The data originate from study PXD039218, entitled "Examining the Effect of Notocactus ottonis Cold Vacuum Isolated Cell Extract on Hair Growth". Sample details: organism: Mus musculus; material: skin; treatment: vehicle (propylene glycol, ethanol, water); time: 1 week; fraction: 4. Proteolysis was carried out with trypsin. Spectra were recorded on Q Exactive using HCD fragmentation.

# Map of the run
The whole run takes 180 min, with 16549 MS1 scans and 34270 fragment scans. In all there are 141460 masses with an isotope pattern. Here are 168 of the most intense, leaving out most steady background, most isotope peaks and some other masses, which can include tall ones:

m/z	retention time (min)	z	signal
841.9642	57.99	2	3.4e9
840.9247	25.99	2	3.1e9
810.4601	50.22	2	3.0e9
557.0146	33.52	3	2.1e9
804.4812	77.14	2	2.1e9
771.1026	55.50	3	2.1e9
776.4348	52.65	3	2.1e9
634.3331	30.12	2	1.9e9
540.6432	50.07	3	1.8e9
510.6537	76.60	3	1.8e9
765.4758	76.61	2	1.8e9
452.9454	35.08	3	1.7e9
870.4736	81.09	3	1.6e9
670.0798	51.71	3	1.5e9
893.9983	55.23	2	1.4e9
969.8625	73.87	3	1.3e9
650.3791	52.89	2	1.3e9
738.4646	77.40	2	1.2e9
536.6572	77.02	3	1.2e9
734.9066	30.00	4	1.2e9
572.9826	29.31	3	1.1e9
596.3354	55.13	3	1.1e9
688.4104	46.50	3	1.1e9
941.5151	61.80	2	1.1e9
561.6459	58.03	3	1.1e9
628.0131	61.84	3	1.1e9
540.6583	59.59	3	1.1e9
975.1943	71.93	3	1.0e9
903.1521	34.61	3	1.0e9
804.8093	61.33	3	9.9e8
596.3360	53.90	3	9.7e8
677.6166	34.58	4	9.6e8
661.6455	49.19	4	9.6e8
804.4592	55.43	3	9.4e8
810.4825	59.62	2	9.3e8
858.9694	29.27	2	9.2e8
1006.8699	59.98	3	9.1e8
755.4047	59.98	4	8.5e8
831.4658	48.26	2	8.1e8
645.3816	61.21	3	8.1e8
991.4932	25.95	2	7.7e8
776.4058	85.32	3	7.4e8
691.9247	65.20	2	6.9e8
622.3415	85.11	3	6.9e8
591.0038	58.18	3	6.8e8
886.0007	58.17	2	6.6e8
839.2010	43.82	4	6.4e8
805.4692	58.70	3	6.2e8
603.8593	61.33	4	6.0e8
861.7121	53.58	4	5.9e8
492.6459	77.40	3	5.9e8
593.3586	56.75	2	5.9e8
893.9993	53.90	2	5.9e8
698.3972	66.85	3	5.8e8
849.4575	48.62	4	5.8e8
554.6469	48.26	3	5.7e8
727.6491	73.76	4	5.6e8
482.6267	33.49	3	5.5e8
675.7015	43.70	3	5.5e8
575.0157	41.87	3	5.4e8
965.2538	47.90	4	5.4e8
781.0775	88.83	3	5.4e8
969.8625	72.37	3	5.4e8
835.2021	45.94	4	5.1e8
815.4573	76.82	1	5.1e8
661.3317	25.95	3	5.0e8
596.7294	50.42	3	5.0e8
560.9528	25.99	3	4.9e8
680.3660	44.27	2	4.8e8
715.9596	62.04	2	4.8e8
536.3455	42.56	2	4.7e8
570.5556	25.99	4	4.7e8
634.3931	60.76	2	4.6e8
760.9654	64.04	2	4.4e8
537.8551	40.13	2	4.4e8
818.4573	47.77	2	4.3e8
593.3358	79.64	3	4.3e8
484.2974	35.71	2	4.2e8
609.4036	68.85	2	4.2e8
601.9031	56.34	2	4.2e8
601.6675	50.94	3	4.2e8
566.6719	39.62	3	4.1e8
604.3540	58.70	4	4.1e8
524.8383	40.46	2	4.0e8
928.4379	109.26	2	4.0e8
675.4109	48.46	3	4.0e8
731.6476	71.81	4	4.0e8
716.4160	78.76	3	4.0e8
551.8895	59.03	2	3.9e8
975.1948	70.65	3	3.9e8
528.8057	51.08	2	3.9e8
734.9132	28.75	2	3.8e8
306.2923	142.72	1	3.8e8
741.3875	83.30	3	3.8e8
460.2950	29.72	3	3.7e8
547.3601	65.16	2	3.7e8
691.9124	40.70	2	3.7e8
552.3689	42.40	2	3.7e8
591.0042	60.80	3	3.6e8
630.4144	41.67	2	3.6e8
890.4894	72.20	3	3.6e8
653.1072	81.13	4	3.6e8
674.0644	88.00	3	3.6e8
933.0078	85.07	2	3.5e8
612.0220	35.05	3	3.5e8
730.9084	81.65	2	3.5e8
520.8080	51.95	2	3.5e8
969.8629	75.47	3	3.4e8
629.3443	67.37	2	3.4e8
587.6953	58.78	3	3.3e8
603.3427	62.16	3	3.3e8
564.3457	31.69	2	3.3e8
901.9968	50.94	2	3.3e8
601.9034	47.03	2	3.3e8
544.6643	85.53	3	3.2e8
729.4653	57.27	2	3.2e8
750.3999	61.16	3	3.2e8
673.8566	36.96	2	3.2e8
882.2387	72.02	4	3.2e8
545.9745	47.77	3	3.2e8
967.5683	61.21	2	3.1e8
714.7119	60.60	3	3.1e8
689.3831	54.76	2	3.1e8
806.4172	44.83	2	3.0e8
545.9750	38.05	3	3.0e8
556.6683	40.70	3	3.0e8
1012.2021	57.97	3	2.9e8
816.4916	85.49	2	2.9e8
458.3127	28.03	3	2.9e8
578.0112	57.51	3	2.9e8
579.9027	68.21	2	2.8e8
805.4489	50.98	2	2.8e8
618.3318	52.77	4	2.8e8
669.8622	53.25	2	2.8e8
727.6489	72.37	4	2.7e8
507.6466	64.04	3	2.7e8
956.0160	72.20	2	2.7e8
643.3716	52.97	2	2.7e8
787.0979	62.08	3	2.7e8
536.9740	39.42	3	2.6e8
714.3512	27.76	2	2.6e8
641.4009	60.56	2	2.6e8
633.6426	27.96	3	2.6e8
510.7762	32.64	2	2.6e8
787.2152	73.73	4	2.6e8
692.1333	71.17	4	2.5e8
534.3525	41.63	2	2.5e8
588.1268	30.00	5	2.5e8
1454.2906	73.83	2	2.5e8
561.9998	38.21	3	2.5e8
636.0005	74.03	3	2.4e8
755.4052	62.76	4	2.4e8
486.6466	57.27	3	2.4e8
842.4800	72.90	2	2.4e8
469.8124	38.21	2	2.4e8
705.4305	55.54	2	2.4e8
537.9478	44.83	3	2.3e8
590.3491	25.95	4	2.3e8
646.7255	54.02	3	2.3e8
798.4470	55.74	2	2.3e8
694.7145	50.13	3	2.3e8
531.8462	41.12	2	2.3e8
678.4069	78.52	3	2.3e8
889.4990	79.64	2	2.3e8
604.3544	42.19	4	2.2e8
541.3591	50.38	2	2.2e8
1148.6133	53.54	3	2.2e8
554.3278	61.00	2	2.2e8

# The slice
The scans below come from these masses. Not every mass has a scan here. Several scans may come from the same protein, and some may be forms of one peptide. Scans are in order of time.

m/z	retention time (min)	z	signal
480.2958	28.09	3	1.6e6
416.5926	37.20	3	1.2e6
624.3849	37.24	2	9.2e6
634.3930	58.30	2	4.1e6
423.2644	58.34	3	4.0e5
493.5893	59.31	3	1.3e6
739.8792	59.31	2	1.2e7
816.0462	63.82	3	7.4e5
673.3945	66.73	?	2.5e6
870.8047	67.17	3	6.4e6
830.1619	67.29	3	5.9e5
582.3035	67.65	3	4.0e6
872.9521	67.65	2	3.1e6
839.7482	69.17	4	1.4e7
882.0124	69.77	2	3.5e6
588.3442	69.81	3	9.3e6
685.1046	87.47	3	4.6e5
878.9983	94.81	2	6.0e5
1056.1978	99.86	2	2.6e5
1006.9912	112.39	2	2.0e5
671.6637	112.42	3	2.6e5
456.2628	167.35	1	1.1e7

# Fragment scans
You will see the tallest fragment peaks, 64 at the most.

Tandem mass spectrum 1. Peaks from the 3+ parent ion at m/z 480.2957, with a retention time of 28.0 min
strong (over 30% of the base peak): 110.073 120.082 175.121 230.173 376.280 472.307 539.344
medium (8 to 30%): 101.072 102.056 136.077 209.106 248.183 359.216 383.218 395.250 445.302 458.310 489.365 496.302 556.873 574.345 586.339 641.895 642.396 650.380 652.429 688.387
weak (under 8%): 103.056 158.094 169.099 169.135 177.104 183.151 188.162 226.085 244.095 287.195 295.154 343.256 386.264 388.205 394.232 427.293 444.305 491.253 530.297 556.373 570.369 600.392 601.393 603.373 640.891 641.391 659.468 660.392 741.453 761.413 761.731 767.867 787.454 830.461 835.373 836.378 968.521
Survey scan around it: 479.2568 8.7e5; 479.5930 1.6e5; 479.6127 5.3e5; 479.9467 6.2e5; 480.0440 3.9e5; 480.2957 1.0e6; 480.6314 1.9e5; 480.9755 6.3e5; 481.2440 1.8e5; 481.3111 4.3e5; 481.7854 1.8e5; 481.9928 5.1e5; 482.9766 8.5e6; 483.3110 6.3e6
Proposed sequence: SK[TMT6plex]ENVLYK[TMT6plex]
Reliability: highly likely, 90%
Protein: 26S proteasome regulatory subunit 4 (Psmc1, P62192, Mus musculus)
Peak annotations: 102.056 [immonium E], 136.077 [immonium Y], 230.173 [intact tag], 376.280 [y1], 394.232 [b5(2+)], 427.293 [b2-H2O], 445.302 [b2], 539.344 [y2], 574.345 [b3], 652.429 [y3], 660.392 [a4], 688.387 [b4], 787.454 [b5]

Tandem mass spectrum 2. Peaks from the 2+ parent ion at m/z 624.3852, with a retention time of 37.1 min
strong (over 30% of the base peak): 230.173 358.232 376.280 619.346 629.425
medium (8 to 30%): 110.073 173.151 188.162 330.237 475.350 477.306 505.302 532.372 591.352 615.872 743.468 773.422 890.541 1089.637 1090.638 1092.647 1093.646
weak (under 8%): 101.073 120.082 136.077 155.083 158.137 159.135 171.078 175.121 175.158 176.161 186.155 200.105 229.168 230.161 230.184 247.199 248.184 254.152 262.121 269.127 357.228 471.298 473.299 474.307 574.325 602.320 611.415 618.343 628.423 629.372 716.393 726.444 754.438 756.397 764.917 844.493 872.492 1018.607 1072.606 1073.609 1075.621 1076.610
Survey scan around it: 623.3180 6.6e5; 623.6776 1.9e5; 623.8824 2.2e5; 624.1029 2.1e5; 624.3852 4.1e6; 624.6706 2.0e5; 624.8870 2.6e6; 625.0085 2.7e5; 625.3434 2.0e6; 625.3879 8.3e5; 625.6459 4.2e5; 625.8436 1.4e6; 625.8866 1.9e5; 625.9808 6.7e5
Proposed sequence: [TMT6plex]-QFNPGVK[TMT6plex]
Reliability: almost certain, 99%
Protein: Kininogen-1 (Kng1, O08677, Mus musculus)
Peak annotations: 101.073 [immonium Q], 120.082 [immonium F], 155.083 [int PG], 230.173 [intact tag], 254.152 [int PGV], 262.121 [int FN], 269.127 [int NPG], 330.237 [a1], 358.232 [b1], 376.280 [y1], 475.350 [y2], 477.306 [a2], 505.302 [b2], 532.372 [y3], 591.352 [a3], 602.320 [b3-NH3], 611.415 [y4-H2O], 615.872 [p-NH3(2+)], 619.346 [b3], 629.425 [y4], 716.393 [b4], 726.444 [y5-NH3], 743.468 [y5], 756.397 [b5-NH3], 773.422 [b5], 844.493 [a6], 872.492 [b6], 890.541 [y6]

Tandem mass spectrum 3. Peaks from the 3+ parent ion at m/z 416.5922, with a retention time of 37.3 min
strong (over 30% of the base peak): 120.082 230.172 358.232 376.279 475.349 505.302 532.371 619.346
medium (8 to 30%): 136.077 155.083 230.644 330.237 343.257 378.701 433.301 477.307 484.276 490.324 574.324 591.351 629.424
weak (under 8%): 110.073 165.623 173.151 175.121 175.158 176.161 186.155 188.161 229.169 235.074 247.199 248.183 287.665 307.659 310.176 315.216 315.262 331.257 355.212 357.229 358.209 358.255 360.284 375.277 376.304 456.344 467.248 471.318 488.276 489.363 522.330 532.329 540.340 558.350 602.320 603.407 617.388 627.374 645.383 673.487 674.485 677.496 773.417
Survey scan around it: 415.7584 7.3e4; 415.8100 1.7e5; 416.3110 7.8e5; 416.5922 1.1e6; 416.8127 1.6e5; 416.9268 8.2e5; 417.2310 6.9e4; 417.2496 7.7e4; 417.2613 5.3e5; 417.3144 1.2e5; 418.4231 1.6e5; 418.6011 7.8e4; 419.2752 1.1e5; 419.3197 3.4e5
Same neutral mass as scan 2, in a different charge state and at about the same time. Recurring here: that scan's b1, b2, b3, b5, y1, y2, y3 and y4.
Proposed sequence: [TMT6plex]-QFNPGVK[TMT6plex]
Reliability: almost certain, 99%
Protein: Kininogen-1 (Kng1, O08677, Mus musculus)
Peak annotations: 120.082 [immonium F], 155.083 [int PG], 230.172 [intact tag], 315.216 [y4(2+)], 330.237 [a1], 358.232 [b1], 376.279 [y1], 475.349 [y2], 477.307 [a2], 488.276 [b2-NH3], 505.302 [b2], 532.371 [y3], 591.351 [a3], 602.320 [b3-NH3], 619.346 [b3], 629.424 [y4], 773.417 [b5]

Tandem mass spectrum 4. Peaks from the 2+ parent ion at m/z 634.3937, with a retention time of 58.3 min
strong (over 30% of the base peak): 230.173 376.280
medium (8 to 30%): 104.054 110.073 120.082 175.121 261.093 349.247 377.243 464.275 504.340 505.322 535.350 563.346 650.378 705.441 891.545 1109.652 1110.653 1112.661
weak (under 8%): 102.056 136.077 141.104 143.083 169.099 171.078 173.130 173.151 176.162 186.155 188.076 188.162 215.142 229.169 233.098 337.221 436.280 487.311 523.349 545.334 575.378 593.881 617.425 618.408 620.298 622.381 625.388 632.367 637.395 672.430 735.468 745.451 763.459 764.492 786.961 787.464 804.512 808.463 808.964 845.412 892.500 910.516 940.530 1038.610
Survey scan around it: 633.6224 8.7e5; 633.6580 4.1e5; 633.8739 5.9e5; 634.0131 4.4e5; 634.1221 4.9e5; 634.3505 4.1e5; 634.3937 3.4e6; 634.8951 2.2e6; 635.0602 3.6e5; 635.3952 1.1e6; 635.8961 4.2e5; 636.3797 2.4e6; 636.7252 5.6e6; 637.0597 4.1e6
Proposed sequence: [TMT6plex]-FSVSIEK[TMT6plex]
Reliability: almost certain, 99%
Protein: Myosin light chain kinase, smooth muscle (Mylk, Q6PDN3, Mus musculus)
Peak annotations: 102.056 [immonium E], 120.082 [immonium F], 230.173 [intact tag], 349.247 [a1], 376.280 [y1], 377.243 [b1], 436.280 [a2], 464.275 [b2], 487.311 [y2-H2O], 505.322 [y2], 535.350 [a3], 545.334 [b3-H2O], 563.346 [b3], 618.408 [y3], 622.381 [a4], 625.388 [p-H2O(2+)], 632.367 [b4-H2O], 650.378 [b4], 705.441 [y4], 735.468 [a5], 745.451 [b5-H2O], 763.459 [b5], 804.512 [y5], 891.545 [y6], 892.500 [b6]

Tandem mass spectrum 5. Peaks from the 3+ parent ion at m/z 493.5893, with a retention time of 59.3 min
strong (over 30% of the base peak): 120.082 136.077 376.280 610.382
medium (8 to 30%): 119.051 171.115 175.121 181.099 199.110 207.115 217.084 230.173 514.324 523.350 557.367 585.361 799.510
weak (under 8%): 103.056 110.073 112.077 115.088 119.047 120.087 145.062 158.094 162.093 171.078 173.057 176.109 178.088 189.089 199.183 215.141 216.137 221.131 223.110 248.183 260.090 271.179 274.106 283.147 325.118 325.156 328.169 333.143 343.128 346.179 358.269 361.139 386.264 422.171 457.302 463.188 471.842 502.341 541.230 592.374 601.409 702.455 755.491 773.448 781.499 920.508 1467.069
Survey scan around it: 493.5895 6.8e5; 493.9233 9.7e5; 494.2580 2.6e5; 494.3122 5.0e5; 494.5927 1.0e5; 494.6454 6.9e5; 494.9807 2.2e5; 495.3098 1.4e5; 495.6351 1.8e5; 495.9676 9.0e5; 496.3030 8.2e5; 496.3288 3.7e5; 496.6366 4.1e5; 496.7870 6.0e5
Proposed sequence: TDGSPTFYSFK[TMT6plex]
Reliability: almost certain, 99%
Protein: Kininogen-1 (Kng1, O08677, Mus musculus)
Peak annotations: 120.082 [immonium F], 136.077 [immonium Y], 145.062 [int GS], 171.115 [int PT-CO], 173.057 [int DG], 181.099 [int PT-H2O], 189.089 [a2], 199.110 [int PT], 217.084 [b2], 230.173 [intact tag], 260.090 [int DGS], 274.106 [b3], 328.169 [int PTF-H2O], 333.143 [a4], 343.128 [b4-H2O], 346.179 [int PTF], 358.269 [y1-H2O], 361.139 [b4], 376.280 [y1], 523.350 [y2], 541.230 [b6-H2O], 592.374 [y3-H2O], 610.382 [y3], 773.448 [y4], 920.508 [y5]

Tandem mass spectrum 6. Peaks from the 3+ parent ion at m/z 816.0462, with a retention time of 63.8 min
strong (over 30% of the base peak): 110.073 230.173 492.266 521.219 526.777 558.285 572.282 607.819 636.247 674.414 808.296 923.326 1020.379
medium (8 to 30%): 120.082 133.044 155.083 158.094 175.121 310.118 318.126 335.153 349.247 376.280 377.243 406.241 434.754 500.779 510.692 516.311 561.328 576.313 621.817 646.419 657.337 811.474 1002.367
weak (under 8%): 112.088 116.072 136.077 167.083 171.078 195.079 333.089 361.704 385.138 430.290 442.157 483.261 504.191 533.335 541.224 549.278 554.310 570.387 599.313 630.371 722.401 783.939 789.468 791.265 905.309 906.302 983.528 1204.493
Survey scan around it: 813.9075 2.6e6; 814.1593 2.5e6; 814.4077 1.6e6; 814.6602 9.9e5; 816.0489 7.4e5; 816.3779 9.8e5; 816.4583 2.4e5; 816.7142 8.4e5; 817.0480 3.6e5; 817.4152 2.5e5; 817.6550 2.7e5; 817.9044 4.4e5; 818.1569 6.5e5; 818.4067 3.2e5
Proposed sequence: [TMT6plex]-FPSLHGDC[Carbamidomethyl]VALPN[Deamidated]GDDGEC[Carbamidomethyl]R
Reliability: almost certain, 99%
Protein: Kininogen-1 (Kng1, O08677, Mus musculus)
Peak annotations: 110.073 [immonium H], 112.088 [immonium R-NH3], 120.082 [immonium F], 133.044 [immonium C(cam)], 158.094 [y1-NH3], 175.121 [y1], 230.173 [intact tag], 310.118 [int HGD], 318.126 [y2-NH3], 333.089 [int GDC[Carbamidomethyl]], 335.153 [y2], 349.247 [a1], 377.243 [b1], 385.138 [int PN[Deamidated]GD], 406.241 [b5(2+)], 434.754 [b6(2+)], 483.261 [b7-H2O(2+)], 492.266 [b7(2+)], 504.191 [y4-NH3], 510.692 [y9(2+)], 521.219 [y4], 533.335 [a3], 561.328 [b3], 572.282 [b8(2+)], 621.817 [b9(2+)], 636.247 [y5], 646.419 [a4], 657.337 [b10(2+)], 674.414 [b4], 791.265 [y7-NH3], 808.296 [y7], 811.474 [b5], 905.309 [y8-H2O], 906.302 [y8-NH3], 923.326 [y8], 983.528 [b7], 1002.367 [y9-H2O], 1020.379 [y9], 1204.493 [y11]

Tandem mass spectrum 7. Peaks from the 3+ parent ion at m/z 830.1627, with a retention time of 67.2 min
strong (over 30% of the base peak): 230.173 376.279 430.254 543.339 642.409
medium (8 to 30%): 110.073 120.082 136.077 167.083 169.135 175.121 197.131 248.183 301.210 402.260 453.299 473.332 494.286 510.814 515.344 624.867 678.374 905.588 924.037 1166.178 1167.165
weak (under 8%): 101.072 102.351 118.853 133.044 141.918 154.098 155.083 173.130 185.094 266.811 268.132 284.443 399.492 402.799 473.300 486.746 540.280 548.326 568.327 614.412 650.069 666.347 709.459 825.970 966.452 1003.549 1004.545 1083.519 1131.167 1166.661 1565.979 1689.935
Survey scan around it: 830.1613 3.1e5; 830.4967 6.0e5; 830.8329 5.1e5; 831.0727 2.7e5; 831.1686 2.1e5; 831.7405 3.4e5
Proposed sequence: [TMT6plex]-AEIVPVTTTVLDDK[TMT6plex]GDK[TMT6plex]
Reliability: almost certain, 99%
Protein: 3-ketoacyl-CoA thiolase A, peroxisomal (Acaa1a, Q921H8, Mus musculus)
Peak annotations: 169.135 [int VP-CO], 197.131 [int VP], 230.173 [intact tag], 301.210 [b1], 376.279 [y1], 402.260 [a2], 430.254 [b2], 453.299 [y4(2+)], 473.300 [y2-H2O], 510.814 [y5(2+)], 515.344 [a3], 543.339 [b3], 548.326 [y3], 568.327 [y6(2+)], 614.412 [a4], 624.867 [y7(2+)], 642.409 [b4], 825.970 [y11(2+)], 905.588 [y4], 924.037 [y13(2+)]

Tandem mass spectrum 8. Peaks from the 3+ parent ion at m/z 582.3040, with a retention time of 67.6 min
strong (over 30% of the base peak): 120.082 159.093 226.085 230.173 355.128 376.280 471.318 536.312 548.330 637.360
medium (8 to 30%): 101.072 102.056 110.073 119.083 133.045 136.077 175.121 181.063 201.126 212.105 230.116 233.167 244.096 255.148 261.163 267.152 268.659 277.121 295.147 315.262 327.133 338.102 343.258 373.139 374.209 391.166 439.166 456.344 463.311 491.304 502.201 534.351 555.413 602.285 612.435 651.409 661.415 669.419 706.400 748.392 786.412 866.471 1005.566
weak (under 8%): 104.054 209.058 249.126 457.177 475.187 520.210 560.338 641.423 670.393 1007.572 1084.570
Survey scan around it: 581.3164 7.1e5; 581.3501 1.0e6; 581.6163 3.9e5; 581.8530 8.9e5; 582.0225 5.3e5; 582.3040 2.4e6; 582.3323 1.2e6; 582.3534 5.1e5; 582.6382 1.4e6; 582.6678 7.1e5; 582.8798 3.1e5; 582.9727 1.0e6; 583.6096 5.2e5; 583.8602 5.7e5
Proposed sequence: ENEFFIVTQTC[Carbamidomethyl]K[TMT6plex]
Reliability: almost certain, 99%
Protein: Kininogen-1 (Kng1, O08677, Mus musculus)
Peak annotations: 101.072 [immonium Q], 102.056 [a1], 120.082 [immonium F], 133.045 [immonium C(cam)], 226.085 [b2-H2O], 230.173 [intact tag], 244.096 [b2], 268.659 [y2(2+)], 355.128 [b3-H2O], 373.139 [b3], 374.209 [y4-H2O(2+)], 376.280 [y1], 391.166 [int NEF], 502.201 [b4-H2O], 520.210 [b4], 536.312 [y2], 637.360 [y3], 748.392 [y4-NH3], 866.471 [y5]

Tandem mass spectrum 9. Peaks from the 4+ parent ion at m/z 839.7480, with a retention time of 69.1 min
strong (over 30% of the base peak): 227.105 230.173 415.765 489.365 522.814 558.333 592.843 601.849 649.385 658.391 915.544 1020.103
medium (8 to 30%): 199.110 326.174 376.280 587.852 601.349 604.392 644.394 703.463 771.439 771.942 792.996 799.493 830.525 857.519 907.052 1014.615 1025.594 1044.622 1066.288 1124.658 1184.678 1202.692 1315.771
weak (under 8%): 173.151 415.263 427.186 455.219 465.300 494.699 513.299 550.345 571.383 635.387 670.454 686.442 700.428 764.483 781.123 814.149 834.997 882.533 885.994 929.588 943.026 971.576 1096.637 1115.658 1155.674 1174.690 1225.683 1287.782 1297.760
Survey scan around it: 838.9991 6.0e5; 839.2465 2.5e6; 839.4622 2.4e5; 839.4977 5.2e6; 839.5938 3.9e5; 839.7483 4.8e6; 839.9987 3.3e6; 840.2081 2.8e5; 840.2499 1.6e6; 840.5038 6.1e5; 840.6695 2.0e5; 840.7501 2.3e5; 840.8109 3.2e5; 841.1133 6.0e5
Proposed sequence: no confident match

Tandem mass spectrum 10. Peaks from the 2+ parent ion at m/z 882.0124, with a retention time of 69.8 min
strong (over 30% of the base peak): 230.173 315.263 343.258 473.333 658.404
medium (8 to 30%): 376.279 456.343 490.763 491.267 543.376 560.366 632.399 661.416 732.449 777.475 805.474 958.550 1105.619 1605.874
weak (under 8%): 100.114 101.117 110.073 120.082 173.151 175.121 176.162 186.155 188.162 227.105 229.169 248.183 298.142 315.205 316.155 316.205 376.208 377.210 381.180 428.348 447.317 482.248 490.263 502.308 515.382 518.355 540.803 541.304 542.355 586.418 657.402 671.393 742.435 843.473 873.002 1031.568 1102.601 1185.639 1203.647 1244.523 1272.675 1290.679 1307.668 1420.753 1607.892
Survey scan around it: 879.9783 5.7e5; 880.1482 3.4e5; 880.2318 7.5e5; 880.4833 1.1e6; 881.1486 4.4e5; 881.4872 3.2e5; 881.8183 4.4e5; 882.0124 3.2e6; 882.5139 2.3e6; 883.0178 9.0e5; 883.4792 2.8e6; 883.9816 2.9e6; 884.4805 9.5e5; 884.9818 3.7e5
Proposed sequence: [TMT6plex]-LISDFPEATSPK[TMT6plex]
Reliability: almost certain, 99%
Protein: Kininogen-1 (Kng1, O08677, Mus musculus)
Peak annotations: 120.082 [immonium F], 227.105 [int PE], 230.173 [intact tag], 298.142 [int PEA], 315.263 [a1], 316.155 [int ISD], 343.258 [b1], 376.279 [y1], 428.348 [a2], 456.343 [b2], 473.333 [y2], 515.382 [a3], 542.355 [y3-H2O], 543.376 [b3], 560.366 [y3], 658.404 [b4], 661.416 [y4], 732.449 [y5], 777.475 [a5], 805.474 [b5], 873.002 [p-H2O(2+)], 958.550 [y7], 1031.568 [b7], 1102.601 [b8], 1105.619 [y8], 1185.639 [b9-H2O], 1203.647 [b9], 1272.675 [b10-H2O], 1290.679 [b10]

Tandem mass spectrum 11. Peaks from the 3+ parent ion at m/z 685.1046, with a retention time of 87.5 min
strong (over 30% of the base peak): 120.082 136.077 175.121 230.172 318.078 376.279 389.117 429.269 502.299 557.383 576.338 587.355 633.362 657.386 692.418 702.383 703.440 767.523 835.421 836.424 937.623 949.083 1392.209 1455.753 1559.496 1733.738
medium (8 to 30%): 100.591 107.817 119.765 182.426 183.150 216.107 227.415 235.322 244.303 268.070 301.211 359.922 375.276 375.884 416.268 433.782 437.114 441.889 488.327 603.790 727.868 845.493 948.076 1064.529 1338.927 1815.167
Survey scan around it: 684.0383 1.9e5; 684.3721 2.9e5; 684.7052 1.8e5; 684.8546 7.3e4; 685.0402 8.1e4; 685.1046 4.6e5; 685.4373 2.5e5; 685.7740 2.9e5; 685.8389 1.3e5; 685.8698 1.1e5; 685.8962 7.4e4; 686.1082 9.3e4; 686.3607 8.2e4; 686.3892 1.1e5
Proposed sequence: [TMT6plex]-SK[TMT6plex]AEELGLPILGVLR
Reliability: highly likely, 90%
Protein: 3-ketoacyl-CoA thiolase A, peroxisomal (Acaa1a, Q921H8, Mus musculus) (or a close relative)
Peak annotations: 175.121 [y1], 230.172 [intact tag], 429.269 [b4-NH3(2+)], 502.299 [b5(2+)], 557.383 [y5], 587.355 [b7(2+)], 692.418 [b9(2+)], 767.523 [y7], 937.623 [y9]

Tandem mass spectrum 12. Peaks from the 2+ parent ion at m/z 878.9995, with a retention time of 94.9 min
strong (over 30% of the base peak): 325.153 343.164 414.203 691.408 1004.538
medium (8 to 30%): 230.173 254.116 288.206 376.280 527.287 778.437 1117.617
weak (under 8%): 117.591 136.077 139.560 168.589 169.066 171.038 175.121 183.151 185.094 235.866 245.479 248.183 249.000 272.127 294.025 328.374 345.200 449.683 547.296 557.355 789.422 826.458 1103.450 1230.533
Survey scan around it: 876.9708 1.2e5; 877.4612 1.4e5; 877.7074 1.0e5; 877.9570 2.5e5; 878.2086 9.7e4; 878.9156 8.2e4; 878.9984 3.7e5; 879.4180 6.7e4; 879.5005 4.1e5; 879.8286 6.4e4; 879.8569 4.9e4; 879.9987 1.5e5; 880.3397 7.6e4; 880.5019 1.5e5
Proposed sequence: [Acetyl]-AASAALILPESPSMK[TMT6plex]
Reliability: almost certain, 99%
Protein: COMM domain-containing protein 10 (Commd10, Q8JZY2, Mus musculus)
Peak annotations: 185.094 [b2], 230.173 [intact tag], 254.116 [b3-H2O], 272.127 [b3], 325.153 [b4-H2O], 343.164 [b4], 376.280 [y1], 414.203 [b5], 527.287 [b6], 691.408 [y4], 778.437 [y5], 1004.538 [y7], 1117.617 [y8]

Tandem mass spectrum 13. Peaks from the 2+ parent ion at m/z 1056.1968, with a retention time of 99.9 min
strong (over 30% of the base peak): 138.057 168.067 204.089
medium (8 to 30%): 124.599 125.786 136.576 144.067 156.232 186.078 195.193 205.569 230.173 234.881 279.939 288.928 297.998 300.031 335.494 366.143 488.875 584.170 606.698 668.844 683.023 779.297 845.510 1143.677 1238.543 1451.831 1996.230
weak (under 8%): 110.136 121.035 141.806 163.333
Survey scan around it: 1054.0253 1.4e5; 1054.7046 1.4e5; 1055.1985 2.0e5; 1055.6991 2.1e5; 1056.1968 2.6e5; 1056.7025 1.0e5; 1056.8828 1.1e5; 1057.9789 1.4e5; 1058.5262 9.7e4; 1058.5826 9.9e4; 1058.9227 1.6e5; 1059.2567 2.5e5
Proposed sequence: unidentified

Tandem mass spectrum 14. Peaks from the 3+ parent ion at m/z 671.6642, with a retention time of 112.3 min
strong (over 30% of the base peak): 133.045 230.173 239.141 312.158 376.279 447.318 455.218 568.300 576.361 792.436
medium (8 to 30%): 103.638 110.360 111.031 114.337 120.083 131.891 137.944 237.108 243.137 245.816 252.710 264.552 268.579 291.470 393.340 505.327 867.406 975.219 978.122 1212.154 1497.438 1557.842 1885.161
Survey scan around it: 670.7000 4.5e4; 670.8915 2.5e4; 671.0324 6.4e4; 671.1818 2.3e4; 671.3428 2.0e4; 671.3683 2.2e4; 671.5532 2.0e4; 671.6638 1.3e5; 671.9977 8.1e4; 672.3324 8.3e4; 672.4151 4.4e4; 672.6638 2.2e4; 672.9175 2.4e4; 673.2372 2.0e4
Proposed sequence: [Acetyl]-TLESIMAC[Carbamidomethyl]C[Carbamidomethyl]LSEEAK[TMT6plex]
Reliability: highly likely, 90%
Protein: Guanine nucleotide-binding protein G(q) subunit alpha (Gnaq, P21279, Mus musculus)
Peak annotations: 133.045 [immonium C(cam)], 239.141 [b2-H2O], 376.279 [y1], 447.318 [y2], 455.218 [b4-H2O], 568.300 [b5-H2O], 576.361 [y3], 792.436 [y5]

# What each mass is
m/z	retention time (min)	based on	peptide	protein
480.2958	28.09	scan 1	SK[TMT6plex]ENVLYK[TMT6plex]	Psmc1
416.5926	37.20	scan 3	[TMT6plex]-QFNPGVK[TMT6plex]	Kng1
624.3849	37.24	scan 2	[TMT6plex]-QFNPGVK[TMT6plex]	Kng1
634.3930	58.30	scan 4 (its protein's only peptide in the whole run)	[TMT6plex]-FSVSIEK[TMT6plex]	Mylk (rests on one peptide)
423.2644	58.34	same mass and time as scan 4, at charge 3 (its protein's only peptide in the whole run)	[TMT6plex]-FSVSIEK[TMT6plex]	Mylk (rests on one peptide)
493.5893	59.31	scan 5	TDGSPTFYSFK[TMT6plex]	Kng1
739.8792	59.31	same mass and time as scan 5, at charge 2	TDGSPTFYSFK[TMT6plex]	Kng1
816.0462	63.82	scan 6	[TMT6plex]-FPSLHGDC[Carbamidomethyl]VALPN[Deamidated]GDDGEC[Carbamidomethyl]R	Kng1
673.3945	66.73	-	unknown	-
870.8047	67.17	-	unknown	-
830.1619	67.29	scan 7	[TMT6plex]-AEIVPVTTTVLDDK[TMT6plex]GDK[TMT6plex]	Acaa1a
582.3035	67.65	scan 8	ENEFFIVTQTC[Carbamidomethyl]K[TMT6plex]	Kng1
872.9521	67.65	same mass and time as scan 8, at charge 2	ENEFFIVTQTC[Carbamidomethyl]K[TMT6plex]	Kng1
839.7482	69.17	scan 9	unknown	-
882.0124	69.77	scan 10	[TMT6plex]-LISDFPEATSPK[TMT6plex]	Kng1
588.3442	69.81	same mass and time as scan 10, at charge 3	[TMT6plex]-LISDFPEATSPK[TMT6plex]	Kng1
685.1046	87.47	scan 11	[TMT6plex]-SK[TMT6plex]AEELGLPILGVLR	Acaa1a (or a close relative)
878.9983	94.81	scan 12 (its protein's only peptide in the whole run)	[Acetyl]-AASAALILPESPSMK[TMT6plex]	Commd10 (rests on one peptide)
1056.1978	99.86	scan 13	unknown	-
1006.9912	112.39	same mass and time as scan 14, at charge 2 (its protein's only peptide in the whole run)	[Acetyl]-TLESIMAC[Carbamidomethyl]C[Carbamidomethyl]LSEEAK[TMT6plex]	Gnaq (rests on one peptide)
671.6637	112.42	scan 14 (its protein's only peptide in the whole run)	[Acetyl]-TLESIMAC[Carbamidomethyl]C[Carbamidomethyl]LSEEAK[TMT6plex]	Gnaq (rests on one peptide)
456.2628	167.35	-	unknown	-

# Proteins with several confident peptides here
- Scans 2, 3, 5, 6, 8 and 10: 5 peptides of Kininogen-1 (Kng1, O08677, Mus musculus). These scans cover residues 43-49, 65-75, 115-126, 210-229 and 619-630 of its 661 residues.
- Scans 7 and 11: 2 peptides of 3-ketoacyl-CoA thiolase A, peroxisomal (Acaa1a, Q921H8, Mus musculus). These scans cover residues 221-237 and 291-305 of its 424 residues. 1 of the peptides could also come from a close relative.